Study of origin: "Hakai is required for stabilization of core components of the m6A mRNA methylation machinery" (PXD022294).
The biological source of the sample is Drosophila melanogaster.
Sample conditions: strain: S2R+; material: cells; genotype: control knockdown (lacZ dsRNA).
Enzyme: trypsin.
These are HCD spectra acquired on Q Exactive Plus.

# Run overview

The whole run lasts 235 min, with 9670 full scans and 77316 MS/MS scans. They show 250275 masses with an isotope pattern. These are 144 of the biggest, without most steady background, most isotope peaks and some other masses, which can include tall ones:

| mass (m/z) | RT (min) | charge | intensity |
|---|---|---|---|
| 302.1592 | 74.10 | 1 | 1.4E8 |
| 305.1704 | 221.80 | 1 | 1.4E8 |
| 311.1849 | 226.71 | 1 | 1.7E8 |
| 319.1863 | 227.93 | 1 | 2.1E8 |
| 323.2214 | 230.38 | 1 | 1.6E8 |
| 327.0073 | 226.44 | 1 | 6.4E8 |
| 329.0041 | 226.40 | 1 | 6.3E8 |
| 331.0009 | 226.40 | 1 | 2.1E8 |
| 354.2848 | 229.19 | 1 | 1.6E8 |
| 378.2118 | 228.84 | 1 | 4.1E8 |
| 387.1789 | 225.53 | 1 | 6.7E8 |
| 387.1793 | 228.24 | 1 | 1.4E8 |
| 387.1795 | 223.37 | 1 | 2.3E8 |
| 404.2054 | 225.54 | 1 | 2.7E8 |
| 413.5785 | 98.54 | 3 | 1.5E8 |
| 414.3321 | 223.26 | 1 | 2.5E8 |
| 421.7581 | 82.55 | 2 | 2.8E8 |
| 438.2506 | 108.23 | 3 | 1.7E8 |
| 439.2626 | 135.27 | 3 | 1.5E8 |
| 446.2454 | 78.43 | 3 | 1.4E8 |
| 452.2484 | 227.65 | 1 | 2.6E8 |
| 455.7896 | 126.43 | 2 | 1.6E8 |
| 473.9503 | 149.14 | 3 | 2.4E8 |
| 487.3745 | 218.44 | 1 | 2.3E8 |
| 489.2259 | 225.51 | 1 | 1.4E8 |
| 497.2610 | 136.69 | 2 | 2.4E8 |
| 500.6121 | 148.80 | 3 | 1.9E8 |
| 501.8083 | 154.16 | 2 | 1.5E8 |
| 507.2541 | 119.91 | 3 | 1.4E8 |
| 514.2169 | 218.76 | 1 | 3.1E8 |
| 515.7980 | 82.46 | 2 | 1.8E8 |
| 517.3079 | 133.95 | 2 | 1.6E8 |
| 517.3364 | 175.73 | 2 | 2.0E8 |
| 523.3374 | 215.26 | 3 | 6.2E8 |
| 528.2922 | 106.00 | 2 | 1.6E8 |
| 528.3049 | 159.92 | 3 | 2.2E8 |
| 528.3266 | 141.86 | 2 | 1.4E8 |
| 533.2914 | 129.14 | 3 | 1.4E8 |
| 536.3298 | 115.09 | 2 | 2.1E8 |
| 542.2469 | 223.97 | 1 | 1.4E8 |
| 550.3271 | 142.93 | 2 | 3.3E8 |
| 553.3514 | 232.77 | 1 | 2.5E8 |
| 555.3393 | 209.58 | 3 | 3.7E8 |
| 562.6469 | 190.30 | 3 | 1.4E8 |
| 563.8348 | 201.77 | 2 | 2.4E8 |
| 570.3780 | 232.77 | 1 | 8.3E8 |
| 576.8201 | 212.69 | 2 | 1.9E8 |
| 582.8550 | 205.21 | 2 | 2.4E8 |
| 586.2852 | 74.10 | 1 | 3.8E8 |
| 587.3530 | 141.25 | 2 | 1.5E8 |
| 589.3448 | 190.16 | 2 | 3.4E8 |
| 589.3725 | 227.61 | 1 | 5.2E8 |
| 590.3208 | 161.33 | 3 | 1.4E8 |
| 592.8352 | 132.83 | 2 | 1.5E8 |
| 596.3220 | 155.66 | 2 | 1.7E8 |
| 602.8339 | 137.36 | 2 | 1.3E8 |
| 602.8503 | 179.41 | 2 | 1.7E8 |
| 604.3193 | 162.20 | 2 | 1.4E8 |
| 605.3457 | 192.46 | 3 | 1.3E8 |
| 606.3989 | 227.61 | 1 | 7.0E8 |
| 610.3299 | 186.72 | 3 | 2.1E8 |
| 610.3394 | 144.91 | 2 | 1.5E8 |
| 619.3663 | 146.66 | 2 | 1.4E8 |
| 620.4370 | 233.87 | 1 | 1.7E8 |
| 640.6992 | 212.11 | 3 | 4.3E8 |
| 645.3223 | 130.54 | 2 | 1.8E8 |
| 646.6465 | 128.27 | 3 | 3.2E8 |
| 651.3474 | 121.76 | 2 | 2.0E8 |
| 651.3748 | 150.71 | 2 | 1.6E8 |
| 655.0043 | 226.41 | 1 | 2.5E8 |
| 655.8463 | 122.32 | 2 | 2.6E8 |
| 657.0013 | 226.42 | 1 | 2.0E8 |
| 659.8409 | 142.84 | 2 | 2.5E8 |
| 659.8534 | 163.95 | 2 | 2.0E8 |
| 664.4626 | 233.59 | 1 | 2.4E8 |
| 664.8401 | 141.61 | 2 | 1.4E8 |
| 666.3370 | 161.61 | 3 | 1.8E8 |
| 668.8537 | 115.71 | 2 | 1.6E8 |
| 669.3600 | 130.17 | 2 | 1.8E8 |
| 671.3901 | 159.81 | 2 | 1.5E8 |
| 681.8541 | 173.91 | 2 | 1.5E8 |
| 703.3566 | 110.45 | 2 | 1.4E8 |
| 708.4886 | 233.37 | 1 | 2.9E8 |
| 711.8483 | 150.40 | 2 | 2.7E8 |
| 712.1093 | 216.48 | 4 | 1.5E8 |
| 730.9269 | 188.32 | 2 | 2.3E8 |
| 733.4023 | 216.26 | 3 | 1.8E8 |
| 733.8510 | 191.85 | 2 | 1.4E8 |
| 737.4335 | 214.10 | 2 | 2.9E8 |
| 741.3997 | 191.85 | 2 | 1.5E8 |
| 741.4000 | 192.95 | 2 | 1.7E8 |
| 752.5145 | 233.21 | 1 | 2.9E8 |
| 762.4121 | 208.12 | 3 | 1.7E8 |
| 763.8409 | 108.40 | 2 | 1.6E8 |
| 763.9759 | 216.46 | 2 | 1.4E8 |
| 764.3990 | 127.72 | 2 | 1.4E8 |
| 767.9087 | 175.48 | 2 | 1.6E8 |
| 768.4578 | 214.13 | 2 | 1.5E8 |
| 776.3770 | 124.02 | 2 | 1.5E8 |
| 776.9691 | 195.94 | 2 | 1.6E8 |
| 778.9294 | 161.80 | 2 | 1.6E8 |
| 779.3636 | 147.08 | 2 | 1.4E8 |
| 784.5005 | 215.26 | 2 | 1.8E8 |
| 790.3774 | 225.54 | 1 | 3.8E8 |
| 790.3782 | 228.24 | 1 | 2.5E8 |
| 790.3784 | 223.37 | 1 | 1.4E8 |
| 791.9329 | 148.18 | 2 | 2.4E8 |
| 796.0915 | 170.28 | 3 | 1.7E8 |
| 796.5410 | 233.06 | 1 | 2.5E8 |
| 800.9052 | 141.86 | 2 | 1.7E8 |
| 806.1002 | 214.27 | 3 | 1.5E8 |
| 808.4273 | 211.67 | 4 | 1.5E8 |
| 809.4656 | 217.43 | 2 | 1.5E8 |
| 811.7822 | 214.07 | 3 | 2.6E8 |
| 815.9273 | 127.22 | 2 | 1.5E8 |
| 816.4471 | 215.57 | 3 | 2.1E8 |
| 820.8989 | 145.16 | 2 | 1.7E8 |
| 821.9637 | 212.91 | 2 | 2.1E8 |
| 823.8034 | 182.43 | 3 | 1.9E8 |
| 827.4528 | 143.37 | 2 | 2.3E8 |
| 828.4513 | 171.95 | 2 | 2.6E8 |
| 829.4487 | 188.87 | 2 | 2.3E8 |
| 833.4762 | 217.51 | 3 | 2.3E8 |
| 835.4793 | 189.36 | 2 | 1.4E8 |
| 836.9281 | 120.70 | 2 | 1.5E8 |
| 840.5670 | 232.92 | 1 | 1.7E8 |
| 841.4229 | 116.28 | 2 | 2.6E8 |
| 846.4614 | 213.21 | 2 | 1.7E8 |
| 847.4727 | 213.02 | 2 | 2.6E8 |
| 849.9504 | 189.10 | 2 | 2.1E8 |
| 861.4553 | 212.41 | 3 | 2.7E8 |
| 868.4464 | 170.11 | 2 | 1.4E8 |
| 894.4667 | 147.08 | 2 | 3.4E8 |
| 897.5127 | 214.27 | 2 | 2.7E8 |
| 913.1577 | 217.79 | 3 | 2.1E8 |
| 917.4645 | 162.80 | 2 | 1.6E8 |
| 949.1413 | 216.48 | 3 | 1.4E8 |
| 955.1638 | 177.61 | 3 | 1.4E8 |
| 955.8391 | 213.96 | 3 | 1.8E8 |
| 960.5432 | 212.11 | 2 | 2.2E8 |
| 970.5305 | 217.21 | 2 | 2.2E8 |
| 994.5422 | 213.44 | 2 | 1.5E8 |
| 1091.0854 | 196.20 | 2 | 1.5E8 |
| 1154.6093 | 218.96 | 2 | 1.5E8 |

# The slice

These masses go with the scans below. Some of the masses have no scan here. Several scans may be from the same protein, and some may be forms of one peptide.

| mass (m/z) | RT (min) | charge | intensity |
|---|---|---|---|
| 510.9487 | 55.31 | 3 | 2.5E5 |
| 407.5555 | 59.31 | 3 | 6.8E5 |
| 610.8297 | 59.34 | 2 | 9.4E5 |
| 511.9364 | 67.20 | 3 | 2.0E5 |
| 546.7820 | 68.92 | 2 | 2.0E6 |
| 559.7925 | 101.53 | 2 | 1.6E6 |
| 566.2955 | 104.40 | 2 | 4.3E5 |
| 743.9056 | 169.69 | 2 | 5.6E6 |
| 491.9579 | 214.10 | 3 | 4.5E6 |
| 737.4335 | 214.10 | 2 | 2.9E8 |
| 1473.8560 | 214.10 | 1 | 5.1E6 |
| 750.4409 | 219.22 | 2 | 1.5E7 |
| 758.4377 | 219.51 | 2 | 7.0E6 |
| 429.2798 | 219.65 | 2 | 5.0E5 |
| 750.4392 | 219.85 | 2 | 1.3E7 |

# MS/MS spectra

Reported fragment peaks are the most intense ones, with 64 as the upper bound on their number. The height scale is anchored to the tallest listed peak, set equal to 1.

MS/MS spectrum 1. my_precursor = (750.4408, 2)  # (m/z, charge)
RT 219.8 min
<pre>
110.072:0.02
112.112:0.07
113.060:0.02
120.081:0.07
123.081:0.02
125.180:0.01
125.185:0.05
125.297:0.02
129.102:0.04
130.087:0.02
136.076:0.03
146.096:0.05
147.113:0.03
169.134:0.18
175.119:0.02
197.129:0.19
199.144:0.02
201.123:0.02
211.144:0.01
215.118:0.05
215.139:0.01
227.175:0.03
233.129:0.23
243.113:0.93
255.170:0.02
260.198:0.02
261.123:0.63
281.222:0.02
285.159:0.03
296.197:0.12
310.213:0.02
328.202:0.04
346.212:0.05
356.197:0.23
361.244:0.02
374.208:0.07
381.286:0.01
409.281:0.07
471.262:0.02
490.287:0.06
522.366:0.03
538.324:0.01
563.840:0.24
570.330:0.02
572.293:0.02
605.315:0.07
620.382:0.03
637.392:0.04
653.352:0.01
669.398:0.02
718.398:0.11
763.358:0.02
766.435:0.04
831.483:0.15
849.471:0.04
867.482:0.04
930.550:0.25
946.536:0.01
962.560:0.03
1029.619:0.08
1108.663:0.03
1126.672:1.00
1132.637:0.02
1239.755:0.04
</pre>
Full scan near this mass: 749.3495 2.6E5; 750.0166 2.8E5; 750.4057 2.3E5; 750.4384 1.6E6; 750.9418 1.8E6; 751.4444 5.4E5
Candidate sequences: {"[+26.0157]-FSIPVVLLDETLK": "moderate"}
From: Calcium-transporting ATPase sarcoplasmic/endoplasmic reticulum type (SERCA, P22700), if the peptide is right
Marked peaks:
<pre>
110.072:0.02 (?)
112.112:0.07 (?)
113.060:0.02 (?)
120.081:0.07 (imm F)
123.081:0.02 (?)
125.180:0.01 (?)
125.185:0.05 (?)
125.297:0.02 (?)
129.102:0.04 (y1-H2O)
130.087:0.02 (y1-NH3)
136.076:0.03 (?)
146.096:0.05 (a1)
147.113:0.03 (y1)
169.134:0.18 (PV-CO internal)
175.119:0.02 (?)
197.129:0.19 (PV internal)
199.144:0.02 (VV internal)
201.123:0.02 (SI internal)
211.144:0.01 (IP internal)
215.118:0.05 (?)
215.139:0.01 (TL internal)
227.175:0.03 (LL internal)
233.129:0.23 (a2)
243.113:0.93 (b2-H2O)
255.170:0.02 (?)
260.198:0.02 (y2)
261.123:0.63 (b2)
281.222:0.02 (?)
285.159:0.03 (?)
296.197:0.12 (PVV internal)
310.213:0.02 (IPV internal)
328.202:0.04 (?)
346.212:0.05 (a3)
356.197:0.23 (b3-H2O)
361.244:0.02 (y3)
374.208:0.07 (b3)
381.286:0.01 (?)
409.281:0.07 (IPVV internal)
471.262:0.02 (b4)
490.287:0.06 (y4)
522.366:0.03 (PVVLL internal)
538.324:0.01 (?)
563.840:0.24 (y10++)
570.330:0.02 (b5)
572.293:0.02 (?)
605.315:0.07 (y5)
620.382:0.03 (y11++)
637.392:0.04 (PVVLLD internal)
653.352:0.01 (?)
669.398:0.02 (b6)
718.398:0.11 (y6)
763.358:0.02 (?)
766.435:0.04 (?)
831.483:0.15 (y7)
849.471:0.04 (?)
867.482:0.04 (?)
930.550:0.25 (y8)
946.536:0.01 (?)
962.560:0.03 (?)
1029.619:0.08 (y9)
1108.663:0.03 (y10-H2O)
1126.672:1.00 (y10)
1132.637:0.02 (?)
1239.755:0.04 (y11)
</pre>

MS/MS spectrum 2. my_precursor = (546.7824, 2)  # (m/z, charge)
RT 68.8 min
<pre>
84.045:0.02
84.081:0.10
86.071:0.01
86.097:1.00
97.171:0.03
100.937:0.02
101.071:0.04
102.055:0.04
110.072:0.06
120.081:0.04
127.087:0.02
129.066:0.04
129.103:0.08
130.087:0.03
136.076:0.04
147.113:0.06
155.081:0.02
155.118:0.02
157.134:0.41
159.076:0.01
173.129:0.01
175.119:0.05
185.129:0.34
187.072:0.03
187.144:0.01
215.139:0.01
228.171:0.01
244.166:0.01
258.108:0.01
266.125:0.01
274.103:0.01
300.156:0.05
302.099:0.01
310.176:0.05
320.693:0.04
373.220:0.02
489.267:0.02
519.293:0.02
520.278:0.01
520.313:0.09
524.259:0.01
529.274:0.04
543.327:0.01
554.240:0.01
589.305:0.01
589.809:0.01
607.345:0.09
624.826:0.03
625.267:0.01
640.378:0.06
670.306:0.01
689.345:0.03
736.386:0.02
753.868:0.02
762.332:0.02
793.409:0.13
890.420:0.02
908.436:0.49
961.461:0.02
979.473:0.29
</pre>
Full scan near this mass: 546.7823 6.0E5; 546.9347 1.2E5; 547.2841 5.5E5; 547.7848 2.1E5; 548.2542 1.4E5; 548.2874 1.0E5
Candidate sequences: {"IADGESPIYK": "very high"}
From: Calcium-transporting ATPase sarcoplasmic/endoplasmic reticulum type (SERCA, P22700)
Marked peaks:
<pre>
84.045:0.02 (imm E-H2O)
84.081:0.10 (imm K-NH3)
86.071:0.01 (?)
86.097:1.00 (imm L/I)
97.171:0.03 (?)
100.937:0.02 (?)
101.071:0.04 (?)
102.055:0.04 (imm E)
110.072:0.06 (?)
120.081:0.04 (?)
127.087:0.02 (?)
129.066:0.04 (?)
129.103:0.08 (y1-H2O)
130.087:0.03 (y1-NH3)
136.076:0.04 (imm Y)
147.113:0.06 (y1)
155.081:0.02 (?)
155.118:0.02 (?)
157.134:0.41 (a2)
159.076:0.01 (AD-CO internal)
173.129:0.01 (?)
175.119:0.05 (?)
185.129:0.34 (b2)
187.072:0.03 (AD internal)
187.144:0.01 (?)
215.139:0.01 (?)
228.171:0.01 (?)
244.166:0.01 (?)
258.108:0.01 (?)
266.125:0.01 (?)
274.103:0.01 (GES internal)
300.156:0.05 (b3)
302.099:0.01 (DGE internal)
310.176:0.05 (y2)
320.693:0.04 (?)
373.220:0.02 (?)
489.267:0.02 (?)
519.293:0.02 (?)
520.278:0.01 (?)
520.313:0.09 (y4)
524.259:0.01 (?)
529.274:0.04 (?)
543.327:0.01 (?)
554.240:0.01 (?)
589.305:0.01 (?)
589.809:0.01 (?)
607.345:0.09 (y5)
624.826:0.03 (?)
625.267:0.01 (?)
640.378:0.06 (?)
670.306:0.01 (b7)
689.345:0.03 (?)
736.386:0.02 (y6)
753.868:0.02 (?)
762.332:0.02 (?)
793.409:0.13 (y7)
890.420:0.02 (y8-H2O)
908.436:0.49 (y8)
961.461:0.02 (y9-H2O)
979.473:0.29 (y9)
</pre>

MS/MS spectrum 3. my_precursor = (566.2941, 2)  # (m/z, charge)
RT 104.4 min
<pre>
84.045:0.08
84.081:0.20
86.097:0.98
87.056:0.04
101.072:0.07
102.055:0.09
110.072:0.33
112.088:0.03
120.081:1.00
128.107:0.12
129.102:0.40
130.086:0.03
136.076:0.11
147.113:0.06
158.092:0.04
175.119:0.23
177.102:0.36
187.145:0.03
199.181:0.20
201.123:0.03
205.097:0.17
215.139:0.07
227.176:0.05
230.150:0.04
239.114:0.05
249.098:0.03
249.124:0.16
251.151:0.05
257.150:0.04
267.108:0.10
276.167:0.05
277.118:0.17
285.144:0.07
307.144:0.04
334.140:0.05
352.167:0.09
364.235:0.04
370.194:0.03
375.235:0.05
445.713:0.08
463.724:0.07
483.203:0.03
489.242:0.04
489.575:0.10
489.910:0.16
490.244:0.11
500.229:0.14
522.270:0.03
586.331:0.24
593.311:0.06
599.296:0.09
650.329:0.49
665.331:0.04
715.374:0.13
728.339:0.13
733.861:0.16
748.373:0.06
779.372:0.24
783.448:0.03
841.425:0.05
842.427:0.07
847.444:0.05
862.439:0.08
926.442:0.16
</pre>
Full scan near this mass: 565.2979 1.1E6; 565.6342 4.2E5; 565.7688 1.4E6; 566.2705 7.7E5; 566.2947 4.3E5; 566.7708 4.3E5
Candidate sequences: no confident match
A peptide near this m/z would explain some peaks: GFFEGAM[+15.9949]VTR/2 at m/z 565.77, with y1 = 175.119; b2 = 205.097; y2 = 276.167; b3 = 352.167; y3 = 375.235; y4 = 522.270; y5 = 593.311; y6 = 650.329; y7 = 779.372; y8 = 926.442

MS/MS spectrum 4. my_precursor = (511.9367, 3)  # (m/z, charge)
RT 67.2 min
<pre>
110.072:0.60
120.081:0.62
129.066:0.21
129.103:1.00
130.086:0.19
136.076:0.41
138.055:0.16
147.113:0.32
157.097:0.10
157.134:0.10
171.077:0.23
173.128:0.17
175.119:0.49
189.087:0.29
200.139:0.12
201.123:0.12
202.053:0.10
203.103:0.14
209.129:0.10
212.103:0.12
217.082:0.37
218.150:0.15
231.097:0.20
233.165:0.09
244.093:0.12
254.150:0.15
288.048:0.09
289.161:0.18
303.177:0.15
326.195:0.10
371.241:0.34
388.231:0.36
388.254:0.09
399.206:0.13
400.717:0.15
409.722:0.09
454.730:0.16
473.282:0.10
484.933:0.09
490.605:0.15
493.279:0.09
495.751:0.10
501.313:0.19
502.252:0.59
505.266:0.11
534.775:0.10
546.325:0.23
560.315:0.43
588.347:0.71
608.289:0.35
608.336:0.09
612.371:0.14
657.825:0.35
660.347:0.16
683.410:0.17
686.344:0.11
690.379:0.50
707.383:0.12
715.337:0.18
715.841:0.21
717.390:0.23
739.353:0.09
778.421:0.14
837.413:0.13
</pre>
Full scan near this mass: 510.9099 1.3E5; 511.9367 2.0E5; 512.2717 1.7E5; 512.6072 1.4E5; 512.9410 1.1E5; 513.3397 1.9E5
Candidate sequences: no reliable match

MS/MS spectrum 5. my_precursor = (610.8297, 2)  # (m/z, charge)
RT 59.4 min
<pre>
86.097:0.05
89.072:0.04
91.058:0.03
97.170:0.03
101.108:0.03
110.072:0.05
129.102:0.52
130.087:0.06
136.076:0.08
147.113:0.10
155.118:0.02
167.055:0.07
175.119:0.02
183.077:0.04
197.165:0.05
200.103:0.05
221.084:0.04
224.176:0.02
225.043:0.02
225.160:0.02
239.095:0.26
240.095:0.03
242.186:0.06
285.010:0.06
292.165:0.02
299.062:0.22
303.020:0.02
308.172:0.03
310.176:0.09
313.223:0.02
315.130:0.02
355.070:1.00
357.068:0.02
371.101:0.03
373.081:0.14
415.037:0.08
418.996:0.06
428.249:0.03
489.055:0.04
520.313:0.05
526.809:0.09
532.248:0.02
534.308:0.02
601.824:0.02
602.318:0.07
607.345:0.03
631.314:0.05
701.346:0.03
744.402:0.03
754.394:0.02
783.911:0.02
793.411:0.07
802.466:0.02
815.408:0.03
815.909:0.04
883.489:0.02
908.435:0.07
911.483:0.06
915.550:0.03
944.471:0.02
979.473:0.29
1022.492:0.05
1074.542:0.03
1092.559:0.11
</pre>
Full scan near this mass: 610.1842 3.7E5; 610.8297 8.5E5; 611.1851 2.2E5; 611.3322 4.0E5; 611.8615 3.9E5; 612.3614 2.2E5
Against scan 2, the neutral mass is about 128.09 Da heavier. Recurring here: that scan's y1, y2, y4, y5, y7, y8 and y9. Shifted by that mass: scan 2's b2 to 313.223 (b3 here), b3 to 428.249 (b4 here).
Candidate sequences: {"KIADGESPIYK": "very high"}
From: Calcium-transporting ATPase sarcoplasmic/endoplasmic reticulum type (SERCA, P22700)
Marked peaks:
<pre>
86.097:0.05 (imm L/I)
89.072:0.04 (?)
91.058:0.03 (?)
97.170:0.03 (?)
101.108:0.03 (a1)
110.072:0.05 (?)
129.102:0.52 (y1-H2O)
130.087:0.06 (y1-NH3)
136.076:0.08 (imm Y)
147.113:0.10 (y1)
155.118:0.02 (?)
167.055:0.07 (?)
175.119:0.02 (?)
183.077:0.04 (?)
197.165:0.05 (?)
200.103:0.05 (?)
221.084:0.04 (?)
224.176:0.02 (b2-H2O)
225.043:0.02 (?)
225.160:0.02 (b2-NH3)
239.095:0.26 (?)
240.095:0.03 (?)
242.186:0.06 (b2)
285.010:0.06 (?)
292.165:0.02 (y2-H2O)
299.062:0.22 (?)
303.020:0.02 (?)
308.172:0.03 (?)
310.176:0.09 (y2)
313.223:0.02 (b3)
315.130:0.02 (?)
355.070:1.00 (?)
357.068:0.02 (?)
371.101:0.03 (?)
373.081:0.14 (?)
415.037:0.08 (?)
418.996:0.06 (?)
428.249:0.03 (b4)
489.055:0.04 (?)
520.313:0.05 (y4)
526.809:0.09 (?)
532.248:0.02 (?)
534.308:0.02 (?)
601.824:0.02 (parent-H2O++)
602.318:0.07 (parent-NH3++)
607.345:0.03 (y5)
631.314:0.05 (?)
701.346:0.03 (b7)
744.402:0.03 (?)
754.394:0.02 (?)
783.911:0.02 (?)
793.411:0.07 (y7)
802.466:0.02 (?)
815.408:0.03 (?)
815.909:0.04 (?)
883.489:0.02 (a9)
908.435:0.07 (y8)
911.483:0.06 (b9)
915.550:0.03 (?)
944.471:0.02 (?)
979.473:0.29 (y9)
1022.492:0.05 (?)
1074.542:0.03 (b10)
1092.559:0.11 (y10)
</pre>

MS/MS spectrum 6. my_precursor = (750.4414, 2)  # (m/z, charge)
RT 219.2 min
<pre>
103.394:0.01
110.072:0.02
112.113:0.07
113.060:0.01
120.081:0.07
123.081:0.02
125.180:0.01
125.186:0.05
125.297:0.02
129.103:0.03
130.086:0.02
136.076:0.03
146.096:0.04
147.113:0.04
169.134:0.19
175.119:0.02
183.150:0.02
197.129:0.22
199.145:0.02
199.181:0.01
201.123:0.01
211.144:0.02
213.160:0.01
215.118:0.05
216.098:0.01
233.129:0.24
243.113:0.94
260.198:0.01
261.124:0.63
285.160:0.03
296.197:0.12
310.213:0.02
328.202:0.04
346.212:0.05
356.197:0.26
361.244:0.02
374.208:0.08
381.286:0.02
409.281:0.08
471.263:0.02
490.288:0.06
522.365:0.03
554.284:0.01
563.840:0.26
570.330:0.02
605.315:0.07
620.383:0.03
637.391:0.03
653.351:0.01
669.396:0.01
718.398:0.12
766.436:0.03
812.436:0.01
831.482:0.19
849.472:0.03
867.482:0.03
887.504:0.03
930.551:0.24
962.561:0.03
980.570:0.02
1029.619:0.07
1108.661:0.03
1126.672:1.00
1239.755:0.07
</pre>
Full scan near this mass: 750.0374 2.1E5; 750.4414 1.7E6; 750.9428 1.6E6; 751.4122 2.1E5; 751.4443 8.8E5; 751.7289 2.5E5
Candidate sequences: {"[+26.0157]-FSIPVVLLDETLK": "high"}
From: Calcium-transporting ATPase sarcoplasmic/endoplasmic reticulum type (SERCA, P22700)
Marked peaks:
<pre>
103.394:0.01 (?)
110.072:0.02 (?)
112.113:0.07 (?)
113.060:0.01 (?)
120.081:0.07 (imm F)
123.081:0.02 (?)
125.180:0.01 (?)
125.186:0.05 (?)
125.297:0.02 (?)
129.103:0.03 (y1-H2O)
130.086:0.02 (y1-NH3)
136.076:0.03 (?)
146.096:0.04 (a1)
147.113:0.04 (y1)
169.134:0.19 (PV-CO internal)
175.119:0.02 (?)
183.150:0.02 (IP-CO internal)
197.129:0.22 (PV internal)
199.145:0.02 (VV internal)
199.181:0.01 (?)
201.123:0.01 (SI internal)
211.144:0.02 (IP internal)
213.160:0.01 (VL internal)
215.118:0.05 (?)
216.098:0.01 (?)
233.129:0.24 (a2)
243.113:0.94 (b2-H2O)
260.198:0.01 (y2)
261.124:0.63 (b2)
285.160:0.03 (?)
296.197:0.12 (PVV internal)
310.213:0.02 (IPV internal)
328.202:0.04 (?)
346.212:0.05 (a3)
356.197:0.26 (b3-H2O)
361.244:0.02 (y3)
374.208:0.08 (b3)
381.286:0.02 (?)
409.281:0.08 (IPVV internal)
471.263:0.02 (b4)
490.288:0.06 (y4)
522.365:0.03 (PVVLL internal)
554.284:0.01 (?)
563.840:0.26 (y10++)
570.330:0.02 (b5)
605.315:0.07 (y5)
620.383:0.03 (y11++)
637.391:0.03 (PVVLLD internal)
653.351:0.01 (?)
669.396:0.01 (b6)
718.398:0.12 (y6)
766.436:0.03 (?)
812.436:0.01 (?)
831.482:0.19 (y7)
849.472:0.03 (?)
867.482:0.03 (?)
887.504:0.03 (?)
930.551:0.24 (y8)
962.561:0.03 (?)
980.570:0.02 (?)
1029.619:0.07 (y9)
1108.661:0.03 (y10-H2O)
1126.672:1.00 (y10)
1239.755:0.07 (y11)
</pre>

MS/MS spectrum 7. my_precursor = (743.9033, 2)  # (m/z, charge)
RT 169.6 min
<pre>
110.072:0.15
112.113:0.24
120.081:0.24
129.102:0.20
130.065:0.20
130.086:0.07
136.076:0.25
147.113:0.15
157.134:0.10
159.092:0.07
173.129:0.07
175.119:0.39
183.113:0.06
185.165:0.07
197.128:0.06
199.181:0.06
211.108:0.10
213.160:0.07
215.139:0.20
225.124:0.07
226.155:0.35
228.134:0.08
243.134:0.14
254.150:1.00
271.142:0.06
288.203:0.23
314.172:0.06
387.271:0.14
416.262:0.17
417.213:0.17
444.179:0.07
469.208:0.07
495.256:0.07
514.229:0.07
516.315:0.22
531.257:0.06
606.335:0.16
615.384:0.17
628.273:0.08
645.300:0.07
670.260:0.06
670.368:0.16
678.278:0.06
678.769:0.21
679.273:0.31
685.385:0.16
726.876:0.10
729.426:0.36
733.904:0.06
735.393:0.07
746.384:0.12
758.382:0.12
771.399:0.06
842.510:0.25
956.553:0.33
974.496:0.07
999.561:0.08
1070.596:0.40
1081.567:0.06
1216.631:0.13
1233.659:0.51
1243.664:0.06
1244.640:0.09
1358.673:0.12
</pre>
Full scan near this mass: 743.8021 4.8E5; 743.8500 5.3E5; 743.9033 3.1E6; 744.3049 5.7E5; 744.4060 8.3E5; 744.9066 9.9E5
Candidate sequences: no confident match

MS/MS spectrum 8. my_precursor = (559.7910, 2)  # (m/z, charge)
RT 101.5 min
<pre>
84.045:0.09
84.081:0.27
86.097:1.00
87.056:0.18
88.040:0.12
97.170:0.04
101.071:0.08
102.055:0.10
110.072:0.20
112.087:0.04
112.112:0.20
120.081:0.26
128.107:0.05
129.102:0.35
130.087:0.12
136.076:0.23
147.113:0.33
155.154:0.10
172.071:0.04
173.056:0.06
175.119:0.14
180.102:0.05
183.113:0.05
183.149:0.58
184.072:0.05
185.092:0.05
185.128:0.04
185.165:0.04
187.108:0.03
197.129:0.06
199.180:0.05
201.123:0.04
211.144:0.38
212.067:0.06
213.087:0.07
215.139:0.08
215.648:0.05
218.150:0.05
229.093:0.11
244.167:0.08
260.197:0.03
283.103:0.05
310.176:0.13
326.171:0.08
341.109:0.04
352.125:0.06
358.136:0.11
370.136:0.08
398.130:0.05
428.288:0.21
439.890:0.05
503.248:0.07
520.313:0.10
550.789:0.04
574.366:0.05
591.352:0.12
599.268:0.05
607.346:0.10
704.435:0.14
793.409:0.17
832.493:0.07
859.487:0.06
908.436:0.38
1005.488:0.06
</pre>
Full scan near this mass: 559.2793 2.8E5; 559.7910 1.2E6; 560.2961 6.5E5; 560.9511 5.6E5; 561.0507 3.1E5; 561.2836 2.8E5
Candidate sequences: unidentified

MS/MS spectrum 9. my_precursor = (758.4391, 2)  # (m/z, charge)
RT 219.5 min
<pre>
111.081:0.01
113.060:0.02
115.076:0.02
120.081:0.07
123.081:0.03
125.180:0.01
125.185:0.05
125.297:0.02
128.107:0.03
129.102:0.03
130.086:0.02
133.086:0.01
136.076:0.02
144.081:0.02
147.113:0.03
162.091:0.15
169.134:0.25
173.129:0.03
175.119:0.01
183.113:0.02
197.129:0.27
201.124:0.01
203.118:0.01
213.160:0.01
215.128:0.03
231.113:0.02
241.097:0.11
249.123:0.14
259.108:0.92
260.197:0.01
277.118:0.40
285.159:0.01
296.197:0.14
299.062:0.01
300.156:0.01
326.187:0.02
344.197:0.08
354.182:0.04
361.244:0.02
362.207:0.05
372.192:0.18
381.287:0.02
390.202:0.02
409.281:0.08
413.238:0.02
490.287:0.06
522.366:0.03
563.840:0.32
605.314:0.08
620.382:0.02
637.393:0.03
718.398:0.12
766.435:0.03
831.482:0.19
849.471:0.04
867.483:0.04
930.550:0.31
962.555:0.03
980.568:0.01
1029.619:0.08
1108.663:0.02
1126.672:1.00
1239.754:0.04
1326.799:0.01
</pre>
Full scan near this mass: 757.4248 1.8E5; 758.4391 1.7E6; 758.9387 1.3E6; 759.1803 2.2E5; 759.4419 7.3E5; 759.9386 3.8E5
Relative to scan 6, the neutral mass is about 16.00 Da heavier. Recurring here: that scan's y6, y7, y8, y9, y10, y10++, y11 and y11++. Shifted by that mass: scan 6's b2 to 277.118, b3 to 390.202.
Candidate sequences: {"[+42.0106]-FSIPVVLLDETLK": "high"}
From: Calcium-transporting ATPase sarcoplasmic/endoplasmic reticulum type (SERCA, P22700)
Marked peaks:
<pre>
111.081:0.01 (?)
113.060:0.02 (?)
115.076:0.02 (?)
120.081:0.07 (imm F)
123.081:0.03 (?)
125.180:0.01 (?)
125.185:0.05 (?)
125.297:0.02 (?)
128.107:0.03 (?)
129.102:0.03 (y1-H2O)
130.086:0.02 (y1-NH3)
133.086:0.01 (?)
136.076:0.02 (?)
144.081:0.02 (?)
147.113:0.03 (y1)
162.091:0.15 (a1)
169.134:0.25 (PV-CO internal)
173.129:0.03 (SI-CO internal)
175.119:0.01 (?)
183.113:0.02 (SI-H2O internal)
197.129:0.27 (PV internal)
201.124:0.01 (SI internal)
203.118:0.01 (?)
213.160:0.01 (VL internal)
215.128:0.03 (?)
231.113:0.02 (?)
241.097:0.11 (?)
249.123:0.14 (a2)
259.108:0.92 (b2-H2O)
260.197:0.01 (y2)
277.118:0.40 (b2)
285.159:0.01 (?)
296.197:0.14 (PVV internal)
299.062:0.01 (?)
300.156:0.01 (?)
326.187:0.02 (?)
344.197:0.08 (?)
354.182:0.04 (?)
361.244:0.02 (y3)
362.207:0.05 (a3)
372.192:0.18 (b3-H2O)
381.287:0.02 (?)
390.202:0.02 (b3)
409.281:0.08 (IPVV internal)
413.238:0.02 (?)
490.287:0.06 (y4)
522.366:0.03 (PVVLL internal)
563.840:0.32 (y10++)
605.314:0.08 (y5)
620.382:0.02 (y11++)
637.393:0.03 (PVVLLD internal)
718.398:0.12 (y6)
766.435:0.03 (?)
831.482:0.19 (y7)
849.471:0.04 (?)
867.483:0.04 (?)
930.550:0.31 (y8)
962.555:0.03 (?)
980.568:0.01 (?)
1029.619:0.08 (y9)
1108.663:0.02 (y10-H2O)
1126.672:1.00 (y10)
1239.754:0.04 (y11)
1326.799:0.01 (y12)
</pre>

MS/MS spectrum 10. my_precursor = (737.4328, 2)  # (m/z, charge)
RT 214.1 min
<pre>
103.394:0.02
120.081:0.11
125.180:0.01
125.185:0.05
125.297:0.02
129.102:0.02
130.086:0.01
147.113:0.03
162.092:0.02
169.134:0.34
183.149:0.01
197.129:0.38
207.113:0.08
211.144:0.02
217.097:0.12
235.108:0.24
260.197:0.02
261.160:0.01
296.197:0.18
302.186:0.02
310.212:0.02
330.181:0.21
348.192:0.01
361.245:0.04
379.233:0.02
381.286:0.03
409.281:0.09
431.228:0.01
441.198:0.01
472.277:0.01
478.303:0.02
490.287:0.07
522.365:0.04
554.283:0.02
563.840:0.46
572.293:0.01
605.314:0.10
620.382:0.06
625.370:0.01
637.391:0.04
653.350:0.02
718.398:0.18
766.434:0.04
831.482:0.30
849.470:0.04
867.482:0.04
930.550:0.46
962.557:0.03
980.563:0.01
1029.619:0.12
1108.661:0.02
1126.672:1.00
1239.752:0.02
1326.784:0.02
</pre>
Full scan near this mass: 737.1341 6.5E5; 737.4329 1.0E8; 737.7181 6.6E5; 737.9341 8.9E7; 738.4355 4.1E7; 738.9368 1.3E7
Relative to scan 6, this peptide measures about 26.02 Da lighter. Shared peaks include scan 6's y6, y7, y8, y9, y10, y10++, y11 and y11++. Moved by the same mass: that scan's b2 to 235.108, b3 to 348.192.
Candidate sequences: {"FSIPVVLLDETLK": "very high"}
From: Calcium-transporting ATPase sarcoplasmic/endoplasmic reticulum type (SERCA, P22700)
Marked peaks:
<pre>
103.394:0.02 (?)
120.081:0.11 (imm F)
125.180:0.01 (?)
125.185:0.05 (?)
125.297:0.02 (?)
129.102:0.02 (y1-H2O)
130.086:0.01 (y1-NH3)
147.113:0.03 (y1)
162.092:0.02 (?)
169.134:0.34 (PV-CO internal)
183.149:0.01 (IP-CO internal)
197.129:0.38 (PV internal)
207.113:0.08 (a2)
211.144:0.02 (IP internal)
217.097:0.12 (b2-H2O)
235.108:0.24 (b2)
260.197:0.02 (y2)
261.160:0.01 (?)
296.197:0.18 (PVV internal)
302.186:0.02 (?)
310.212:0.02 (IPV internal)
330.181:0.21 (b3-H2O)
348.192:0.01 (b3)
361.245:0.04 (y3)
379.233:0.02 (?)
381.286:0.03 (?)
409.281:0.09 (IPVV internal)
431.228:0.01 (?)
441.198:0.01 (?)
472.277:0.01 (y4-H2O)
478.303:0.02 (?)
490.287:0.07 (y4)
522.365:0.04 (PVVLL internal)
554.283:0.02 (?)
563.840:0.46 (y10++)
572.293:0.01 (?)
605.314:0.10 (y5)
620.382:0.06 (y11++)
625.370:0.01 (b6-H2O)
637.391:0.04 (PVVLLD internal)
653.350:0.02 (?)
718.398:0.18 (y6)
766.434:0.04 (?)
831.482:0.30 (y7)
849.470:0.04 (?)
867.482:0.04 (?)
930.550:0.46 (y8)
962.557:0.03 (?)
980.563:0.01 (?)
1029.619:0.12 (y9)
1108.661:0.02 (y10-H2O)
1126.672:1.00 (y10)
1239.752:0.02 (y11)
1326.784:0.02 (y12)
</pre>

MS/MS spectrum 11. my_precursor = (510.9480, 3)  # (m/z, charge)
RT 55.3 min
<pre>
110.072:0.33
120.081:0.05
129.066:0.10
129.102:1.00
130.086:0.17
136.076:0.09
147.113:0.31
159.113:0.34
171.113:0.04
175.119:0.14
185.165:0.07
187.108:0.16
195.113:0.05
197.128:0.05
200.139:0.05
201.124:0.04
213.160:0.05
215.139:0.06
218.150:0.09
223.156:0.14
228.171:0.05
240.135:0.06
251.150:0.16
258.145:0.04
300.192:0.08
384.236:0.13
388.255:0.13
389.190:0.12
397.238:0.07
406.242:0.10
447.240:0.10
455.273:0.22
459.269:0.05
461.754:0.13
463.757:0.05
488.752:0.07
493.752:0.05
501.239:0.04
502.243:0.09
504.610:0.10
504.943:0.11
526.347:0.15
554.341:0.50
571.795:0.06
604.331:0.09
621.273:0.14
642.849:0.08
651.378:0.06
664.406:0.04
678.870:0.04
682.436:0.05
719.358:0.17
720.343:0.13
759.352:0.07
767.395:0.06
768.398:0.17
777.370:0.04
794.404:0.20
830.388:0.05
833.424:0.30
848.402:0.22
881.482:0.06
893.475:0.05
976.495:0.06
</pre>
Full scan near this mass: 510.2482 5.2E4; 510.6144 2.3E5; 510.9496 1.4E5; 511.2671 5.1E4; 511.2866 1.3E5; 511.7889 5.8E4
Candidate sequences: unidentified

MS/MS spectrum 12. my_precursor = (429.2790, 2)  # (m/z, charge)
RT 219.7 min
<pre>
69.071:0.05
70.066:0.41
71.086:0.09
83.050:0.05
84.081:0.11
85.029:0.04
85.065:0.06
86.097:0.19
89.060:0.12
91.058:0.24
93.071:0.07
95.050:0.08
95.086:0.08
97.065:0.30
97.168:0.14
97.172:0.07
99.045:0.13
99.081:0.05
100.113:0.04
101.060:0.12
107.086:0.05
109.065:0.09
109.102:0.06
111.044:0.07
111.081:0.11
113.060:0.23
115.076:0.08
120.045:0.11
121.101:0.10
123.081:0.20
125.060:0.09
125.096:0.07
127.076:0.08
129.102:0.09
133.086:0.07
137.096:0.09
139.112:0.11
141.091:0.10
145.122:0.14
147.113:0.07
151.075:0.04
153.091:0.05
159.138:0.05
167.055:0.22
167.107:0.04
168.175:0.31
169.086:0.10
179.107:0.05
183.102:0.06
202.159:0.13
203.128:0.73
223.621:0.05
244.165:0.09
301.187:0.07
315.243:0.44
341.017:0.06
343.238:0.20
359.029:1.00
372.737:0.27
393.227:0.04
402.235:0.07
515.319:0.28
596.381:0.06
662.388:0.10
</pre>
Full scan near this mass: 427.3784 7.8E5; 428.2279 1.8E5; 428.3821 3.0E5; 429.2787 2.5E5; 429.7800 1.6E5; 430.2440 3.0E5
Candidate sequences: no reliable match

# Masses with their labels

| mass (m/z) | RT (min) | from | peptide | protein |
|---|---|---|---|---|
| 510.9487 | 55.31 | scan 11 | unknown | - |
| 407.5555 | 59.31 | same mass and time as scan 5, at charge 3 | KIADGESPIYK | SERCA |
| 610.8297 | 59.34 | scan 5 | KIADGESPIYK | SERCA |
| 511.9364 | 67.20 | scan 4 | unknown | - |
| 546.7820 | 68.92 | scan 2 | IADGESPIYK | SERCA |
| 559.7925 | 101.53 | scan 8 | unknown | - |
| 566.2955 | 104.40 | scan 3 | unknown | - |
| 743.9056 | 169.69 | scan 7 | unknown | - |
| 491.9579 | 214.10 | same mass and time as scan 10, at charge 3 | FSIPVVLLDETLK | SERCA |
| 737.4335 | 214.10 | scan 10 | FSIPVVLLDETLK | SERCA |
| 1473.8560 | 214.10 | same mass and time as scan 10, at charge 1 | FSIPVVLLDETLK | SERCA |
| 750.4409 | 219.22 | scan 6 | [+26.0157]-FSIPVVLLDETLK | SERCA |
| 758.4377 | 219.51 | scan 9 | [+42.0106]-FSIPVVLLDETLK | SERCA |
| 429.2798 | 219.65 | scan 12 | unknown | - |
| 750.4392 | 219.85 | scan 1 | [+26.0157]-FSIPVVLLDETLK (uncertain) | SERCA, if the peptide is right |

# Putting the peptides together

- Scans 2, 5, 6, 9 and 10: 3 peptides of Calcium-transporting ATPase sarcoplasmic/endoplasmic reticulum type (SERCA, P22700). These scans cover residues 973-985 and 990-1000 of its 1020 residues. Scan 1 may belong here too.